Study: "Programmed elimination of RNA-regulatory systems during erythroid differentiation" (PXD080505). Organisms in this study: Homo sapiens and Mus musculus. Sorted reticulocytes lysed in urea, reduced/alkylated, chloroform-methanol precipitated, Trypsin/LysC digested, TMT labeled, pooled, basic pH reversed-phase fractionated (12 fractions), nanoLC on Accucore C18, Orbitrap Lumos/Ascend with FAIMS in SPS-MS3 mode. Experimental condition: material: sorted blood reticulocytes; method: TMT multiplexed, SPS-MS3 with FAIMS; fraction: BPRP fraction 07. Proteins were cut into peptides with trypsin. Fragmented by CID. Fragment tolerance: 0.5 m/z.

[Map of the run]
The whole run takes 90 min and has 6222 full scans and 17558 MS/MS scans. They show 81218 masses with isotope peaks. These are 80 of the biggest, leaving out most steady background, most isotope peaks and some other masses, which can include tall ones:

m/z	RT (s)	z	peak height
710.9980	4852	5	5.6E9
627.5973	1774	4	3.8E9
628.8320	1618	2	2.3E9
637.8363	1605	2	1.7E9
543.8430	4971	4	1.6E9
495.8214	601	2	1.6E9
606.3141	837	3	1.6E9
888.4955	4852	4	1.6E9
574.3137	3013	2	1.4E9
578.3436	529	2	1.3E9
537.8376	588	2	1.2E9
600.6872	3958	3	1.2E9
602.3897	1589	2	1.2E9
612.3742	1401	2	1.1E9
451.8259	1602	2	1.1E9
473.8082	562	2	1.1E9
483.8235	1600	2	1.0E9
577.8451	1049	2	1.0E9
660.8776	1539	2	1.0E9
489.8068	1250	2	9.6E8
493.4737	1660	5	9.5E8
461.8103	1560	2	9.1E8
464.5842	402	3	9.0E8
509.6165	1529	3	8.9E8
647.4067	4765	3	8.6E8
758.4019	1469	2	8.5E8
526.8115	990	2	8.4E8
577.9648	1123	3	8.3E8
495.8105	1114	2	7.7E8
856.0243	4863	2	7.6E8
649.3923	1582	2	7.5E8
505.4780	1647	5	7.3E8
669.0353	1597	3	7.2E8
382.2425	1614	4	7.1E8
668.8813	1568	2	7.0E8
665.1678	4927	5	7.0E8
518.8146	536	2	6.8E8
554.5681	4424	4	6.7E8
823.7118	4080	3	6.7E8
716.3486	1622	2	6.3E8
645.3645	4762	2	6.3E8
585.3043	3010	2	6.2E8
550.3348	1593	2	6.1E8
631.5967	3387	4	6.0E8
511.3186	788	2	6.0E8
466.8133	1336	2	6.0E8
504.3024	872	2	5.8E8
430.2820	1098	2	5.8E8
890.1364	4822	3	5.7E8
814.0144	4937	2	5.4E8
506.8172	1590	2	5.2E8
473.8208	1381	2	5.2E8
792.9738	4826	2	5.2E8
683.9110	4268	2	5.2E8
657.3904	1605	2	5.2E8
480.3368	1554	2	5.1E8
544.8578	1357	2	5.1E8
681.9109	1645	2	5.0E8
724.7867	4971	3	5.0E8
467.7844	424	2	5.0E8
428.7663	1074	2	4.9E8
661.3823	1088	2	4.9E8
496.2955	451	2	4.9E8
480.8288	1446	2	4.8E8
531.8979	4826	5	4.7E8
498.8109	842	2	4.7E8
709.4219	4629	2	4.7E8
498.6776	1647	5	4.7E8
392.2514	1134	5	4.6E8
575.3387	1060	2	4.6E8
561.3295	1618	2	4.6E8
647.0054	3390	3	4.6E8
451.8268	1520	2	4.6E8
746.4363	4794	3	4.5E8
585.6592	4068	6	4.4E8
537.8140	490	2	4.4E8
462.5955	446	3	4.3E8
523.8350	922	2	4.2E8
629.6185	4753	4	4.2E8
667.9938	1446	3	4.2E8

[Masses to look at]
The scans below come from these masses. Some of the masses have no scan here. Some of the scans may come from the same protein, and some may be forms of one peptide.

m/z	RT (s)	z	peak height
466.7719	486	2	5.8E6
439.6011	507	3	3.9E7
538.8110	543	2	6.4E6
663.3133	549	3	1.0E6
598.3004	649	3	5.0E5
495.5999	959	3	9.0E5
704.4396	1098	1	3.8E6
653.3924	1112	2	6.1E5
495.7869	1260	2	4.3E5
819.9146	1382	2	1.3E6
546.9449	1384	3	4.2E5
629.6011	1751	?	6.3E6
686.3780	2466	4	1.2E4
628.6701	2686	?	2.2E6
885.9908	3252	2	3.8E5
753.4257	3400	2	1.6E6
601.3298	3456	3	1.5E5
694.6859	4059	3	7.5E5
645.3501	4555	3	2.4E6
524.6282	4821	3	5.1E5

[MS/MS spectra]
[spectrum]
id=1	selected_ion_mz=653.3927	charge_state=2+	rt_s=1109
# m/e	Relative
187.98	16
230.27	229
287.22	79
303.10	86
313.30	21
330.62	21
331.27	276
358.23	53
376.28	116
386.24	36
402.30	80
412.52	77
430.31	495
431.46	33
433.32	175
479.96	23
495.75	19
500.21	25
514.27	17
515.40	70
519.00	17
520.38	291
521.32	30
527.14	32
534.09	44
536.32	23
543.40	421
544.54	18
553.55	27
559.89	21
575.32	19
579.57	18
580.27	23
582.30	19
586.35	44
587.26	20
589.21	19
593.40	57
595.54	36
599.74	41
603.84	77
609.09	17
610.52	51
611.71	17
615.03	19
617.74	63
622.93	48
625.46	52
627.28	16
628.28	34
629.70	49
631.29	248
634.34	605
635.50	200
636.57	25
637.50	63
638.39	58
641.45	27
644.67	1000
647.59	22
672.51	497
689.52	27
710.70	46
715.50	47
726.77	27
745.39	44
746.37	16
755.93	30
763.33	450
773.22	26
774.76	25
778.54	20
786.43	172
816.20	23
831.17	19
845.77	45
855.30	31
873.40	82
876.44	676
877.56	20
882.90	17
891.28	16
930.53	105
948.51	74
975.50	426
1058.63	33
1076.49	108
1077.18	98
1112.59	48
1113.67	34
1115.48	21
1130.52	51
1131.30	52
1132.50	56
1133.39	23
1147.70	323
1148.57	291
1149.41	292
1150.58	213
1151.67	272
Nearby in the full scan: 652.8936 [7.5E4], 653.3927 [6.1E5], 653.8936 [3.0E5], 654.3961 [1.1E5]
Possible peptides:
#1 [TMT6plex]-TVLENSGK[TMT6plex] (99%)
Source protein: Glycerophosphocholine phosphodiesterase GPCPD1 (Gpcpd1, Q8C0L9)
Fragment assignments: 644.67 is precursor-H2O++, 876.44 is y6, 634.34 is y4, 672.51 is b4, 430.31 is b2, 763.33 is y5, 975.50 is y7, 543.40 is b3, 520.38 is y3, 331.27 is b1, 635.50 is y4 M+1, 433.32 is y2, 786.43 is b5, 376.28 is y1, 930.53 is b7, 303.10 is a1, 873.40 is b6, 402.30 is a2, 515.40 is a3, 745.39 is y5-H2O, 431.46 is b2 M+1, 521.32 is y3 M+1, 877.56 is y6 M+1, 544.54 is b3 M+1

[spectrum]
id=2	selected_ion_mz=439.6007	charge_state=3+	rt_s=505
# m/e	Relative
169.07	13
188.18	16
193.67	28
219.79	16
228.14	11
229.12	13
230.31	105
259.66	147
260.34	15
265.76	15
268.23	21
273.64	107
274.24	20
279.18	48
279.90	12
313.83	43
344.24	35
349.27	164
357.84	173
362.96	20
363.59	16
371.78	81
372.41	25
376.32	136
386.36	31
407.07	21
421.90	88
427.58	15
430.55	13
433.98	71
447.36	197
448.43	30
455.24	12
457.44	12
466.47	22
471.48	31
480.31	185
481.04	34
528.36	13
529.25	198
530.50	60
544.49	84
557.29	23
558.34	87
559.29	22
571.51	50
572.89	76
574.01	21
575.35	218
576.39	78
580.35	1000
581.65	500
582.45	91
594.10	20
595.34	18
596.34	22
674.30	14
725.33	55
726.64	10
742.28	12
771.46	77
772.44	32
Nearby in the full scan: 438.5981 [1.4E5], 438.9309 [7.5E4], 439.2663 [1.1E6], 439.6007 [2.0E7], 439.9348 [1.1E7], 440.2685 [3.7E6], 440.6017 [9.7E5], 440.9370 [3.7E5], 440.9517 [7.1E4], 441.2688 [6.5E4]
Possible peptides:
#1 [TMT6plex]-RC[Carbamidomethyl]PVQAK[TMT6plex] (99%)
Source protein: Eukaryotic translation initiation factor 2-alpha kinase 1 (Eif2ak1, Q9Z2R9)
Fragment assignments: 575.35 is y3, 529.25 is b2-NH3, 447.36 is y2, 376.32 is y1, 273.64 is b2++, 558.34 is y3-NH3, 371.78 is b4++, 576.39 is y3 M+1, 771.46 is y5, 772.44 is y5 M+1, 471.48 is b6++, 448.43 is y2 M+1, 193.67 is b1++, 466.47 is y6++, 559.29 is y3-NH3 M+1

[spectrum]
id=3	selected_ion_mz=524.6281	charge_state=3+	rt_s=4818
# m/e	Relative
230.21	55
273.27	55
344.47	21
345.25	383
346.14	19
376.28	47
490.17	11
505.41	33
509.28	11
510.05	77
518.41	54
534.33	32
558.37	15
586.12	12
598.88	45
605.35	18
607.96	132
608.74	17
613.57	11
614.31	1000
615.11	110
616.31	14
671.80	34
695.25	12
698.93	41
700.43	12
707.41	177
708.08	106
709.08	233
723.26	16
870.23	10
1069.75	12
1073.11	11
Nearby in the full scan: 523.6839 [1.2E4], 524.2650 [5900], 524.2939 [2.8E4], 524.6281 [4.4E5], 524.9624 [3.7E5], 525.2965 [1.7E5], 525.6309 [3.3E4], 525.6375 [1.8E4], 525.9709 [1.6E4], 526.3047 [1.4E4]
Possible peptides:
#1 [TMT6plex]-DPLTLFEEK[TMT6plex] + a sodium ion in place of a proton (+21.982 Da) (site open) (90%)
Source protein: Glutamate--cysteine ligase catalytic subunit (Gclc, P97494)
Fragment assignments: 614.31 is y8++, 345.25 is b1, 376.28 is y1, 598.88 is b8++, 505.41 is y2, 534.33 is b7++

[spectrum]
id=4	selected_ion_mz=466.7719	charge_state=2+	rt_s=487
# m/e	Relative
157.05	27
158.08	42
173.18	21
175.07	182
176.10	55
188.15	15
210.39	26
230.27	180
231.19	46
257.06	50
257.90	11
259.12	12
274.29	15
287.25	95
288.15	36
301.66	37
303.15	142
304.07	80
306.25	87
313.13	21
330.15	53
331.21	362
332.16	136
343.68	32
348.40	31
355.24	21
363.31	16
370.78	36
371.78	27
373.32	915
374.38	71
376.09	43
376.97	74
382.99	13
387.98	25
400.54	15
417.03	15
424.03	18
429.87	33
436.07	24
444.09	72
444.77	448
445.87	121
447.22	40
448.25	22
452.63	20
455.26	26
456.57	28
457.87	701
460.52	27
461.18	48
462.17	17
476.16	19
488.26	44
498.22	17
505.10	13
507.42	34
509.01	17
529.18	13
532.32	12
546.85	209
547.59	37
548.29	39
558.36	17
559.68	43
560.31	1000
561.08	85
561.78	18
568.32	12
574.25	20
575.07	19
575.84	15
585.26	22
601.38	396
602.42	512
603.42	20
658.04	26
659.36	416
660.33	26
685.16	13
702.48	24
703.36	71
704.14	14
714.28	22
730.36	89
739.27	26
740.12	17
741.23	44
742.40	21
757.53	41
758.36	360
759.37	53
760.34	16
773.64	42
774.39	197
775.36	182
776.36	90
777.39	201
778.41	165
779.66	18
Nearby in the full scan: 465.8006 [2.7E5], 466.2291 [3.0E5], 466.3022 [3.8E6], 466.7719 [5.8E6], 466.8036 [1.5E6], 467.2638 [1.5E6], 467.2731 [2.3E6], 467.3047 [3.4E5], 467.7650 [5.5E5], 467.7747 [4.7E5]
Possible peptides:
#1 [TMT6plex]-GSDIGVR (75%)
Source protein: SH3 domain-binding protein 5-like (Sh3bp5l, Q99LH9), if the peptide is right
Fragment assignments: 457.87 is precursor-H2O++, 602.42 is b4, 659.36 is b5, 331.21 is y3, 758.36 is b6, 175.07 is y1, 287.25 is b1, 730.36 is a6, 759.37 is b6 M+1, 461.18 is a3, 158.08 is y1-NH3, 660.33 is b5 M+1, 603.42 is b4 M+1

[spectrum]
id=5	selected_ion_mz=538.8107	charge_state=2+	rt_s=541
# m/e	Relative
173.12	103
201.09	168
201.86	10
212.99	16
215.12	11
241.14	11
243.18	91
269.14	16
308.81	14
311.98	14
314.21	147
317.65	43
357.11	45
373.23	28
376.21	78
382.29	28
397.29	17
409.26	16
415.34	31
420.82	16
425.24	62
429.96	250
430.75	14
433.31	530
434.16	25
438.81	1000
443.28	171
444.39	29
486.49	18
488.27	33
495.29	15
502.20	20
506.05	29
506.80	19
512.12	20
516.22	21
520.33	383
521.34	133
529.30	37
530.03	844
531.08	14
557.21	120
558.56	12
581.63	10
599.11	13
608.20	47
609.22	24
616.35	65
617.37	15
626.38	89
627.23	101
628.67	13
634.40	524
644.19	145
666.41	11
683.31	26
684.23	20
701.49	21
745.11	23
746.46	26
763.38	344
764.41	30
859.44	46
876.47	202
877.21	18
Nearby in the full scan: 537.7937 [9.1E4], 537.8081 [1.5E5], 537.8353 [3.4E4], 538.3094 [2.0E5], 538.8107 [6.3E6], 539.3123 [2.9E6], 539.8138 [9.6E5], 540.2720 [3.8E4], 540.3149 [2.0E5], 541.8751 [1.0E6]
Against scan 1, the neutral mass is about 229.16 Da lighter. The peaks in common include scan 1's y1, y2, y3, y4, y5 and y6. Moved by the same mass: that scan's b2 to 201.09, b3 to 314.21, b4 to 443.28, b5 to 557.21, b6 to 644.19.
Possible peptides:
#1 TVLENSGK[TMT6plex] (99%)
Source protein: Glycerophosphocholine phosphodiesterase GPCPD1 (Gpcpd1, Q8C0L9)
Fragment assignments: 438.81 is y6++, 530.03 is precursor-H2O++, 433.31 is y2, 634.40 is y4, 520.33 is y3, 763.38 is y5, 429.96 is y6-H2O++, 876.47 is y6, 443.28 is b4, 201.09 is b2, 314.21 is b3, 644.19 is b6, 521.34 is y3 M+1, 557.21 is b5, 173.12 is a2, 627.23 is b6-NH3, 626.38 is b6-H2O, 376.21 is y1, 425.24 is b4-H2O, 859.44 is y6-NH3, 317.65 is y4++, 529.30 is a5, 488.27 is y7++, 764.41 is y5 M+1, 444.39 is b4 M+1, 382.29 is y5++, 373.23 is y5-H2O++, 683.31 is b7-H2O, 746.46 is y5-NH3, 434.16 is y2 M+1

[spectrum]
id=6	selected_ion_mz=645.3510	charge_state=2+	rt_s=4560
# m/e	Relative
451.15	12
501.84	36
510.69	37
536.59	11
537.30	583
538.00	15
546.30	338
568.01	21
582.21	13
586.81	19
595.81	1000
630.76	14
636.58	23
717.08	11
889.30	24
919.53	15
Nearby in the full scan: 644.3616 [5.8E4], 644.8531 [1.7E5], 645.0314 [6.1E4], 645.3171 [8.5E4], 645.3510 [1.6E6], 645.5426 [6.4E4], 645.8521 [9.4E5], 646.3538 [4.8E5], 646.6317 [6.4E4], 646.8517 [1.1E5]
Possible peptides: none found

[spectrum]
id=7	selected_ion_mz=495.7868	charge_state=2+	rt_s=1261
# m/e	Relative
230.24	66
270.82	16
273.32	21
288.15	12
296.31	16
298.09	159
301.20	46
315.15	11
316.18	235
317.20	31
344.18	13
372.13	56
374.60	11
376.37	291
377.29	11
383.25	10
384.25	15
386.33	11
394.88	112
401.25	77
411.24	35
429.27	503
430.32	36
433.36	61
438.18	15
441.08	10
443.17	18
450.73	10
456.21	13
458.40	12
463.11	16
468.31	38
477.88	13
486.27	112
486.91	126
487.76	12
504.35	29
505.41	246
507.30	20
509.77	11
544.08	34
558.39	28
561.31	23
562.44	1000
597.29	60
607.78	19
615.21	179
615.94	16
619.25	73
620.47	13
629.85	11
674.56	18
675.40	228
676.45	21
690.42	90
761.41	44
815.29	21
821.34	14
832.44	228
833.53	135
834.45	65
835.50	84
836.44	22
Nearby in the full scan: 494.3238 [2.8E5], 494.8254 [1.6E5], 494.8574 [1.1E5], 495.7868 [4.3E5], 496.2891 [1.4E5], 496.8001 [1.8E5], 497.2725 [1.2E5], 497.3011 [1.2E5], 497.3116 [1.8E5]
Possible peptides:
#1 DSLLGEK[TMT6plex] (99%)
Source protein: DNA replication licensing factor MCM7 (Mcm7, Q61881)
Fragment assignments: 562.44 is y3, 429.27 is b4, 376.37 is y1, 505.41 is y2, 316.18 is b3, 675.40 is y4, 615.21 is b6, 298.09 is b3-H2O, 486.91 is precursor-H2O++, 394.88 is y5++, 486.27 is b5, 401.25 is a4, 597.29 is b6-H2O, 468.31 is b5-H2O, 430.32 is b4 M+1, 411.24 is b4-H2O, 676.45 is y4 M+1, 377.29 is y1 M+1

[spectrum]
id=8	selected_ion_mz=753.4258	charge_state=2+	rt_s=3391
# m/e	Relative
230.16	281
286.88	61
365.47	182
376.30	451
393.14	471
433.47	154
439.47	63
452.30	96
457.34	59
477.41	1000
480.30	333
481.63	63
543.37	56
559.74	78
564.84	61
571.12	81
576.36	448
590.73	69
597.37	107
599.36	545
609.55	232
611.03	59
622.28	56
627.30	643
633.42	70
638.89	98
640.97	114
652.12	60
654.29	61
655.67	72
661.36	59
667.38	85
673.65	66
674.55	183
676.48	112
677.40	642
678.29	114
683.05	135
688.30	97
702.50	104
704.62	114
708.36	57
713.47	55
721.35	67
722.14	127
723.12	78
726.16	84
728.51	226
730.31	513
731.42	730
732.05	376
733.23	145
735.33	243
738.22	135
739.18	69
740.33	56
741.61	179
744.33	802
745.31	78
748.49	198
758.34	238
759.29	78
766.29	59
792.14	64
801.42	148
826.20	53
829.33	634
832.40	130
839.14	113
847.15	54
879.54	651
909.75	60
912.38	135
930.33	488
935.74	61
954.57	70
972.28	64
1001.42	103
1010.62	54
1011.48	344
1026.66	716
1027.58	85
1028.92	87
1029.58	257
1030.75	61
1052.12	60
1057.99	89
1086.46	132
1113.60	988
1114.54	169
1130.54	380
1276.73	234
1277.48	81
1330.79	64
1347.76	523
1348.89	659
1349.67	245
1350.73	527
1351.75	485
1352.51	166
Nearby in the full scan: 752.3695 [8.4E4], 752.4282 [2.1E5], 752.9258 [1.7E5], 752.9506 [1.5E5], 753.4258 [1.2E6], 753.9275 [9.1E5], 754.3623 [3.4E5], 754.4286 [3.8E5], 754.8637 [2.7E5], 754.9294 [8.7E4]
Possible peptides:
#1 [TMT6plex]-YSFMATVTK[TMT6plex] (99%)
Source protein: S-adenosylhomocysteine hydrolase-like protein 1 (Ahcyl1, Q80SW1)
Fragment assignments: 477.41 is y2, 1113.60 is y8, 744.33 is precursor-H2O++, 1026.66 is y7, 879.54 is y6, 627.30 is b3, 677.40 is y4, 829.33 is b5, 599.36 is a3, 930.33 is b6, 393.14 is b1, 376.30 is y1, 576.36 is y3, 1130.54 is b8, 1011.48 is b7-H2O, 480.30 is b2, 1029.58 is b7, 758.34 is b4, 748.49 is y5, 1114.54 is y8 M+1, 801.42 is a5, 912.38 is b6-H2O, 678.29 is y4 M+1, 452.30 is a2, 1027.58 is y7 M+1, 759.29 is b4 M+1, 1030.75 is b7 M+1

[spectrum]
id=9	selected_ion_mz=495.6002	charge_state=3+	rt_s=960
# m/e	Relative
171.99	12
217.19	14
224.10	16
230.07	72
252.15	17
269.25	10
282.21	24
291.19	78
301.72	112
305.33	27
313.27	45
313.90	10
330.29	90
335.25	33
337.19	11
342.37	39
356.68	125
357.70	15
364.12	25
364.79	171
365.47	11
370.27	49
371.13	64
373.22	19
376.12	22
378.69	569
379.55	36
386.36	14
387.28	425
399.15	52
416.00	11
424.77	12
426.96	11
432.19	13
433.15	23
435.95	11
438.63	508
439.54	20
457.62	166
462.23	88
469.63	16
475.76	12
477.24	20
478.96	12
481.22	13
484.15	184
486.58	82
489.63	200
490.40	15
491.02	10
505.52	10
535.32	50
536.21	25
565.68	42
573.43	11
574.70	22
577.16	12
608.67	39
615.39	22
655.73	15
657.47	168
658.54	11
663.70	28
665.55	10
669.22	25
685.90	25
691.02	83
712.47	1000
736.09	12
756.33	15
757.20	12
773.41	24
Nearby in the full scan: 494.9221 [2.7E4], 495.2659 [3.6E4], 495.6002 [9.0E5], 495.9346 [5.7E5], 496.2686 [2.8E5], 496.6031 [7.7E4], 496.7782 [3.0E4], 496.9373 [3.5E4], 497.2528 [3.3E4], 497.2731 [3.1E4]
Possible peptides:
#1 NGPFK[TMT6plex]PNYYR (99%)
Source protein: S-adenosylhomocysteine hydrolase-like protein 1 (Ahcyl1, Q80SW1) (or a close relative)
Fragment assignments: 712.47 is y5, 378.69 is b5-H2O++ or b5-NH3++, 438.63 is y8+++, 387.28 is b5++, 489.63 is precursor-H2O+++, 657.47 is y8++, 457.62 is y9+++, 356.68 is y5++, 399.15 is b4-NH3, 535.32 is y6++, 685.90 is y9++, 773.41 is b5, 615.39 is y4

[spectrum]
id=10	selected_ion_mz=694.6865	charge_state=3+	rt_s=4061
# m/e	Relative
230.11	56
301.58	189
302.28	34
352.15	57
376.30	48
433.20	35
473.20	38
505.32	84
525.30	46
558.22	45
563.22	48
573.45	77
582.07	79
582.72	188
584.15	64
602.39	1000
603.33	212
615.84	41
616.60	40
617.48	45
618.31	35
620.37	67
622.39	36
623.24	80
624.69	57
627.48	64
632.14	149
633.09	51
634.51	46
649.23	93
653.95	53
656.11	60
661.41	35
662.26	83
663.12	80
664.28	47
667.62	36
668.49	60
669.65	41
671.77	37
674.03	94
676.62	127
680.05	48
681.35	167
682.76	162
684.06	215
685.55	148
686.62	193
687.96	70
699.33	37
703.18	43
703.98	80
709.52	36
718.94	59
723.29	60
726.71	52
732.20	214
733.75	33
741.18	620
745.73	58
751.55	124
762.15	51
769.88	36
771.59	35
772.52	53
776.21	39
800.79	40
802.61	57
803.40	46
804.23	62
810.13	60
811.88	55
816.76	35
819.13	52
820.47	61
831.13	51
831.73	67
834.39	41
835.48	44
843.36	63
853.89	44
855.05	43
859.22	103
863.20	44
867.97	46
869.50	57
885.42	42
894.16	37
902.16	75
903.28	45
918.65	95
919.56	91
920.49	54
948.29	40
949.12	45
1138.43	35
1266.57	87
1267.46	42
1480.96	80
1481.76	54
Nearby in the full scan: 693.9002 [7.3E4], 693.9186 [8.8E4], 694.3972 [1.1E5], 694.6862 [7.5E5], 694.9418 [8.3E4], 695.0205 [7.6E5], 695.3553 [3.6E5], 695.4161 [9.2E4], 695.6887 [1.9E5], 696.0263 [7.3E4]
Possible peptides:
#1 DNESSSSIVFAELTPEK[TMT6plex] (99%)
Source protein: Eukaryotic translation initiation factor 2-alpha kinase 1 (Eif2ak1, Q9Z2R9)
Fragment assignments: 602.39 is y3, 741.18 is b14++, 732.20 is y11++ or b14-H2O++, 603.33 is y3 M+1, 301.58 is y3++ or b6-H2O++, 582.72 is y8++, 681.35 is b13-H2O++, 632.14 is y9++, 1266.57 is b12, 505.32 is y2, 620.37 is b6, 820.47 is b8, 230.11 is b2, 819.13 is y13++, 376.30 is y1, 1267.46 is b12 M+1

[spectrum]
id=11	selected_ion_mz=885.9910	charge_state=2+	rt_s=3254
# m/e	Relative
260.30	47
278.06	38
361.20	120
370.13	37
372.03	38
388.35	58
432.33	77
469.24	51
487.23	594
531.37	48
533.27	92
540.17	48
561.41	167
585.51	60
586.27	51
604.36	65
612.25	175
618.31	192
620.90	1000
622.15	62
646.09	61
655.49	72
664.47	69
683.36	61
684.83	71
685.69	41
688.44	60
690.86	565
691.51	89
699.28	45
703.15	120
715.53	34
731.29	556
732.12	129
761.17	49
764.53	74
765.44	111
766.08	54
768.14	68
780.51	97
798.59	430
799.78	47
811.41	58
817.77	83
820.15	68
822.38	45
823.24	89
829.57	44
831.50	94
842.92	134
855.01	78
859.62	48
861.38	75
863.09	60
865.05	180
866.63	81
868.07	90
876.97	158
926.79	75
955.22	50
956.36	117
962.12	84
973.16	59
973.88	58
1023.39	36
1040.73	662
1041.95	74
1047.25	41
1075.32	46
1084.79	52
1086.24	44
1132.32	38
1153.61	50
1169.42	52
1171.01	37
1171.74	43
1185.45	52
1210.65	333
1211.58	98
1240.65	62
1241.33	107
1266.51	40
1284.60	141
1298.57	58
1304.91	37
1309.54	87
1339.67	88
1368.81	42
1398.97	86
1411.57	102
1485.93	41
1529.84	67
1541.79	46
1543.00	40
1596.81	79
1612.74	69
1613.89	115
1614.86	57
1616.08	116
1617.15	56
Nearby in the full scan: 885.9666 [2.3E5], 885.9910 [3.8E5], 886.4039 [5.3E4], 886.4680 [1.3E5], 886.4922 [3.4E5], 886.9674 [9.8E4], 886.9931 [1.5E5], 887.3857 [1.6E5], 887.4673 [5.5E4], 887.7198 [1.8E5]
Possible peptides:
#1 [TMT6plex]-MAEGLPQQTLLGQR (99%)
Source protein: Transmembrane channel-like protein 8 (Tmc8, Q7TN58)
Fragment assignments: 1040.73 is y9, 731.29 is b5, 1210.65 is y11, 618.31 is b4, 561.41 is b3, 876.97 is precursor-H2O++, 732.12 is b5 M+1, 361.20 is b1, 956.36 is b7, 1411.57 is b11, 1211.58 is y11 M+1, 533.27 is a3, 1339.67 is y12, 1596.81 is b13, 432.33 is b2, 1298.57 is b10, 1185.45 is b9, 1153.61 is y10

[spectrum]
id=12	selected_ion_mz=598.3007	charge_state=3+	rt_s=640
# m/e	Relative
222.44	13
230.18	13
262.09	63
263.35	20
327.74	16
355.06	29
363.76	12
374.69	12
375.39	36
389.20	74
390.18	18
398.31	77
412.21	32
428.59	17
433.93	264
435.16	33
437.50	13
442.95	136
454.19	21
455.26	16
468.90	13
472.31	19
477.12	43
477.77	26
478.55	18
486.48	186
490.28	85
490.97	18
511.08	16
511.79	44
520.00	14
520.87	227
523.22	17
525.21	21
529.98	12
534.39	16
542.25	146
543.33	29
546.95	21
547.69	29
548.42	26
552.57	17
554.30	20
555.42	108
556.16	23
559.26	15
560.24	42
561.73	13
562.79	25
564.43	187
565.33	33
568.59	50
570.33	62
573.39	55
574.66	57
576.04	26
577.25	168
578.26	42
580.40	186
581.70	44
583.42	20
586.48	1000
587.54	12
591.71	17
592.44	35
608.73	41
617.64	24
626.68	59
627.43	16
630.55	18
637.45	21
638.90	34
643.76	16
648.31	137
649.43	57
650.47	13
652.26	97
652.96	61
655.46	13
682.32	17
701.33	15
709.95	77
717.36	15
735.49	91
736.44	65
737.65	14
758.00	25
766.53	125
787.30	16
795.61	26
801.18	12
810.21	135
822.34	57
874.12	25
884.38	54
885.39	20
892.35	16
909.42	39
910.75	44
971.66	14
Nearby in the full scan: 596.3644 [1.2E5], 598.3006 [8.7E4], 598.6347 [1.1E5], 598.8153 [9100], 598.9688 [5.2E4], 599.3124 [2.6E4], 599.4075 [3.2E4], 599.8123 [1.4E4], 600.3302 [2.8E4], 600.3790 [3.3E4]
Possible peptides:
#1 [TMT6plex]-GSPAPSSASSSASDLSR (99%)
Source protein: COP9 signalosome complex subunit 1 (Gps1, G3UXW9)
Fragment assignments: 433.93 is b8-H2O++, 520.87 is b10-H2O++, 564.43 is b11-H2O++, 486.48 is b9++, 577.25 is y5, 542.25 is b4, 648.31 is y6, 442.95 is b8++, 810.21 is b16++, 766.53 is b15++, 652.26 is b13++, 735.49 is y7, 490.28 is y4, 262.09 is y2, 822.34 is y8, 649.43 is y6 M+1, 884.38 is b8, 578.26 is y5 M+1, 560.24 is y5-NH3, 608.73 is b12++, 909.42 is y9, 543.33 is b4 M+1, 885.39 is b8 M+1

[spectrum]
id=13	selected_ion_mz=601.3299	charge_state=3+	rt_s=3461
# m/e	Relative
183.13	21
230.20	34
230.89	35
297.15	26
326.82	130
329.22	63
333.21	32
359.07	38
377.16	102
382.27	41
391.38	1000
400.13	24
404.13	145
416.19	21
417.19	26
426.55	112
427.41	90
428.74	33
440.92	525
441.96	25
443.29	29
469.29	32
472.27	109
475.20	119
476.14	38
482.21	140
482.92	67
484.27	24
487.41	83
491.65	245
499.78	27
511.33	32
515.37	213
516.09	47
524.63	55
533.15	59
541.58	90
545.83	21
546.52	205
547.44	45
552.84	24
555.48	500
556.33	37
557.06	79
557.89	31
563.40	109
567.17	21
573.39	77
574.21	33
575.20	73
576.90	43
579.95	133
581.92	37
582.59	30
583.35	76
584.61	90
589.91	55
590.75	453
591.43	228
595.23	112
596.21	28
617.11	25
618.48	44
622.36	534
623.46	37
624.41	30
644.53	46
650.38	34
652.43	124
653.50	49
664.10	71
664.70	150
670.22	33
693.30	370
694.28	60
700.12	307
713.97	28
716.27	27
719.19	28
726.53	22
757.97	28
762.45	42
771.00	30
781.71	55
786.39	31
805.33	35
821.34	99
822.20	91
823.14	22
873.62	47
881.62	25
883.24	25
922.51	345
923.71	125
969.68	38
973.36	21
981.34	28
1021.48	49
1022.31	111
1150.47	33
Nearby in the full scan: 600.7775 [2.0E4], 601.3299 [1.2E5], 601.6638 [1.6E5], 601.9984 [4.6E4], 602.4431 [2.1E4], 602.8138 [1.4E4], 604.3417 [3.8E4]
Possible peptides:
#1 [TMT6plex]-SVVHEVTQAFAAASR (99%)
Source protein: Required for excision 1-B domain-containing protein (Rex1bd, Q9CYZ6)
Fragment assignments: 391.38 is b5++, 622.36 is y6, 440.92 is b6++, 555.48 is b8++, 590.75 is b9++, 693.30 is y7, 922.51 is y9, 700.12 is b11++, 491.65 is b7++, 515.37 is b3, 546.52 is b8-H2O++, 664.70 is b10++, 404.13 is y4, 482.21 is b7-H2O++, 326.82 is b4++, 652.43 is b4, 475.20 is y5, 821.34 is y8, 487.41 is a3, 694.28 is y7 M+1, 1021.48 is y10, 653.50 is b4 M+1, 476.14 is y5 M+1, 623.46 is y6 M+1, 333.21 is y3, 511.33 is y10++, 771.00 is b13++

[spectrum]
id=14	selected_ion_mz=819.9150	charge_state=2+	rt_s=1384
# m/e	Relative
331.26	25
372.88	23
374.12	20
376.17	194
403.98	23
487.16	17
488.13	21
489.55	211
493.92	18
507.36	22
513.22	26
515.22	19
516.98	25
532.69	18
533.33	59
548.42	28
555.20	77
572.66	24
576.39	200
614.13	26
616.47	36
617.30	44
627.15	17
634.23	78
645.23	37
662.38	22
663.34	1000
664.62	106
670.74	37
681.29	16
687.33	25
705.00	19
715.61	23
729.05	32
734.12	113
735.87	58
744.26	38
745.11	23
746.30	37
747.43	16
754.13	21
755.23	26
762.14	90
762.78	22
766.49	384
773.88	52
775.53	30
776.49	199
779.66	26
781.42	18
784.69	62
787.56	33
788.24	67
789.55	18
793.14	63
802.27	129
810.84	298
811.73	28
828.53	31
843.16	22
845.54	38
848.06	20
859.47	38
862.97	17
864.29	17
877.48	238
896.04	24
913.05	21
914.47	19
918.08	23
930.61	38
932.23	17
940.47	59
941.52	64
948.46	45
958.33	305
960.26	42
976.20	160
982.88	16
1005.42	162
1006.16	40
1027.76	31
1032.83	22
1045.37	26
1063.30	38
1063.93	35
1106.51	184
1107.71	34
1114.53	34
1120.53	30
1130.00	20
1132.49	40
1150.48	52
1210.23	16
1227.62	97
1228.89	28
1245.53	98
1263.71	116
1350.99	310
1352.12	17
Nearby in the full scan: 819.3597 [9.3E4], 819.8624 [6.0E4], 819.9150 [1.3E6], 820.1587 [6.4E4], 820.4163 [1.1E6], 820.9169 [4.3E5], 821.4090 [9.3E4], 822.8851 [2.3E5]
Possible peptides:
#1 C[Carbamidomethyl]QDETQTISSLK[TMT6plex] (99%)
Source protein: Epidermal growth factor receptor substrate 15-like 1 (Eps15l1, Q60902)
Fragment assignments: 663.34 is y4, 1350.99 is y10, 958.33 is b8-H2O, 810.84 is precursor-H2O++, 877.48 is y6, 489.55 is y2, 576.39 is y3, 776.49 is y5, 376.17 is y1, 1106.51 is y8, 1005.42 is y7, 976.20 is b8, 1263.71 is b11, 734.12 is a6, 1245.53 is b11-H2O, 762.14 is b6, 634.23 is b5, 1150.48 is b10, 1132.49 is b10-H2O, 1063.30 is b9, 859.47 is y6-H2O, 744.26 is b6-H2O, 1045.37 is b9-H2O, 403.98 is b3, 1352.12 is y10 M+1

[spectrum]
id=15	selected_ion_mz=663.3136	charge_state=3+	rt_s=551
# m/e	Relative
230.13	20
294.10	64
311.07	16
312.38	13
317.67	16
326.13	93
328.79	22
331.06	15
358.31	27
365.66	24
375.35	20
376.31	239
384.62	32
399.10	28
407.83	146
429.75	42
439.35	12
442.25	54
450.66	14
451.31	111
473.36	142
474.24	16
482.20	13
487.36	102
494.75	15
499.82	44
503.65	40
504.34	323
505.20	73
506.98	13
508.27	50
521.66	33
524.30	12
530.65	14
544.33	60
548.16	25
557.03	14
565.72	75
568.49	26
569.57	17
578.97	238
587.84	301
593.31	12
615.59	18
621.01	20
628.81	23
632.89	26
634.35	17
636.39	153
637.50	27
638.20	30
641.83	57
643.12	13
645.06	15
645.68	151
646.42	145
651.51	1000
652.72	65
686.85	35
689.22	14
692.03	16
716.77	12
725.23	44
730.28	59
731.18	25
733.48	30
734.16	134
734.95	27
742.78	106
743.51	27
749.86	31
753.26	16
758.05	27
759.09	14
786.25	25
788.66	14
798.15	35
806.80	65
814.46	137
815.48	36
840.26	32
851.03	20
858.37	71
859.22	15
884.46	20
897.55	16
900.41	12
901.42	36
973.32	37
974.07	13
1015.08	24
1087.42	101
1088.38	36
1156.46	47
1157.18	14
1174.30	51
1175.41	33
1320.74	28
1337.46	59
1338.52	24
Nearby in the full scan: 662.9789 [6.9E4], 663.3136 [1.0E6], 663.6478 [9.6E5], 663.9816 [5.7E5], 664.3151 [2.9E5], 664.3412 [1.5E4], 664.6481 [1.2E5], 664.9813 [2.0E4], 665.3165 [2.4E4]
Possible peptides:
#1 [TMT6plex]-QDPC[Carbamidomethyl]QDNSYM[Oxidation]QK[TMT6plex] (99%)
Source protein: Eukaryotic translation initiation factor 2-alpha kinase 1 (Eif2ak1, Q9Z2R9)
Fragment assignments: 651.51 is y3, 504.34 is y2, 587.84 is b8++, 376.31 is y1, 578.97 is b8-H2O++, 407.83 is y4++, 473.36 is b2, 814.46 is y4, 734.16 is b10-H2O++, 451.31 is y5++, 742.78 is b10++, 487.36 is b6++ or y2-NH3, 1087.42 is b7, 326.13 is y3++, 565.72 is y7++, 505.20 is y2 M+1, 858.37 is b5, 544.33 is b7++, 1337.46 is b9, 730.28 is b4, 508.27 is y6++, 1156.46 is b8-H2O, 973.32 is b6, 1088.38 is b7 M+1, 815.48 is y4 M+1, 901.42 is y5, 731.18 is b4 M+1, 1338.52 is b9 M+1, 474.24 is b2 M+1, 859.22 is b5 M+1

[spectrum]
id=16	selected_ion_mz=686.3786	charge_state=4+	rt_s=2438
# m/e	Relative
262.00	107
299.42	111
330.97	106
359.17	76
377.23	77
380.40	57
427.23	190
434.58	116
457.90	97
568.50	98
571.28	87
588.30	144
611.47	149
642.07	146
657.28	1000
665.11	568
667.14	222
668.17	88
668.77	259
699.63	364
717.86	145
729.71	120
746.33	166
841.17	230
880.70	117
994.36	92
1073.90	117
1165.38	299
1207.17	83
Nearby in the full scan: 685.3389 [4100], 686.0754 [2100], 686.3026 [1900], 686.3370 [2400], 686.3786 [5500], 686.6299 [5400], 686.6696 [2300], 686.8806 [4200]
Possible peptides: none found

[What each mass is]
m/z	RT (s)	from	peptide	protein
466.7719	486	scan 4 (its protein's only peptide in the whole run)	[TMT6plex]-GSDIGVR (uncertain)	Sh3bp5l, if the peptide is right (rests on one peptide)
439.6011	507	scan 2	[TMT6plex]-RC[Carbamidomethyl]PVQAK[TMT6plex]	Eif2ak1
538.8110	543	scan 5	TVLENSGK[TMT6plex]	Gpcpd1
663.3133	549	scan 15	[TMT6plex]-QDPC[Carbamidomethyl]QDNSYM[Oxidation]QK[TMT6plex]	Eif2ak1
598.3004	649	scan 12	[TMT6plex]-GSPAPSSASSSASDLSR	Gps1
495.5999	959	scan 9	NGPFK[TMT6plex]PNYYR	Ahcyl1 (or a close relative)
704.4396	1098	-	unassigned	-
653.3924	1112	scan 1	[TMT6plex]-TVLENSGK[TMT6plex]	Gpcpd1
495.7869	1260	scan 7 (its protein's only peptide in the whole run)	DSLLGEK[TMT6plex]	Mcm7 (rests on one peptide)
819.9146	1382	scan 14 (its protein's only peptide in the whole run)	C[Carbamidomethyl]QDETQTISSLK[TMT6plex]	Eps15l1 (rests on one peptide)
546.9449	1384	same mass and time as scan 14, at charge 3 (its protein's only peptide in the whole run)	C[Carbamidomethyl]QDETQTISSLK[TMT6plex]	Eps15l1 (rests on one peptide)
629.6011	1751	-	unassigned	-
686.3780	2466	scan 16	unassigned	-
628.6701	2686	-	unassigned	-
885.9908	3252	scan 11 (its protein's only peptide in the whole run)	[TMT6plex]-MAEGLPQQTLLGQR	Tmc8 (rests on one peptide)
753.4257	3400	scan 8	[TMT6plex]-YSFMATVTK[TMT6plex]	Ahcyl1
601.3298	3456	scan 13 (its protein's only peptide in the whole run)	[TMT6plex]-SVVHEVTQAFAAASR	Rex1bd (rests on one peptide)
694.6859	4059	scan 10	DNESSSSIVFAELTPEK[TMT6plex]	Eif2ak1
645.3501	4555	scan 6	unassigned	-
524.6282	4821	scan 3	[TMT6plex]-DPLTLFEEK[TMT6plex] and a sodium ion in place of a proton (+21.982 Da), position not fixed by the fragments	Gclc

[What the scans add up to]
- Scans 2, 10 and 15: 3 peptides of Eukaryotic translation initiation factor 2-alpha kinase 1 (Eif2ak1, Q9Z2R9). These scans cover residues 137-148, 270-286 and 549-555 of its 619 residues.
- Scans 8 and 9: 2 peptides of S-adenosylhomocysteine hydrolase-like protein 1 (Ahcyl1, Q80SW1). These scans cover residues 28-36 and 520-529 of its 530 residues. 1 of the peptides could also come from a close relative.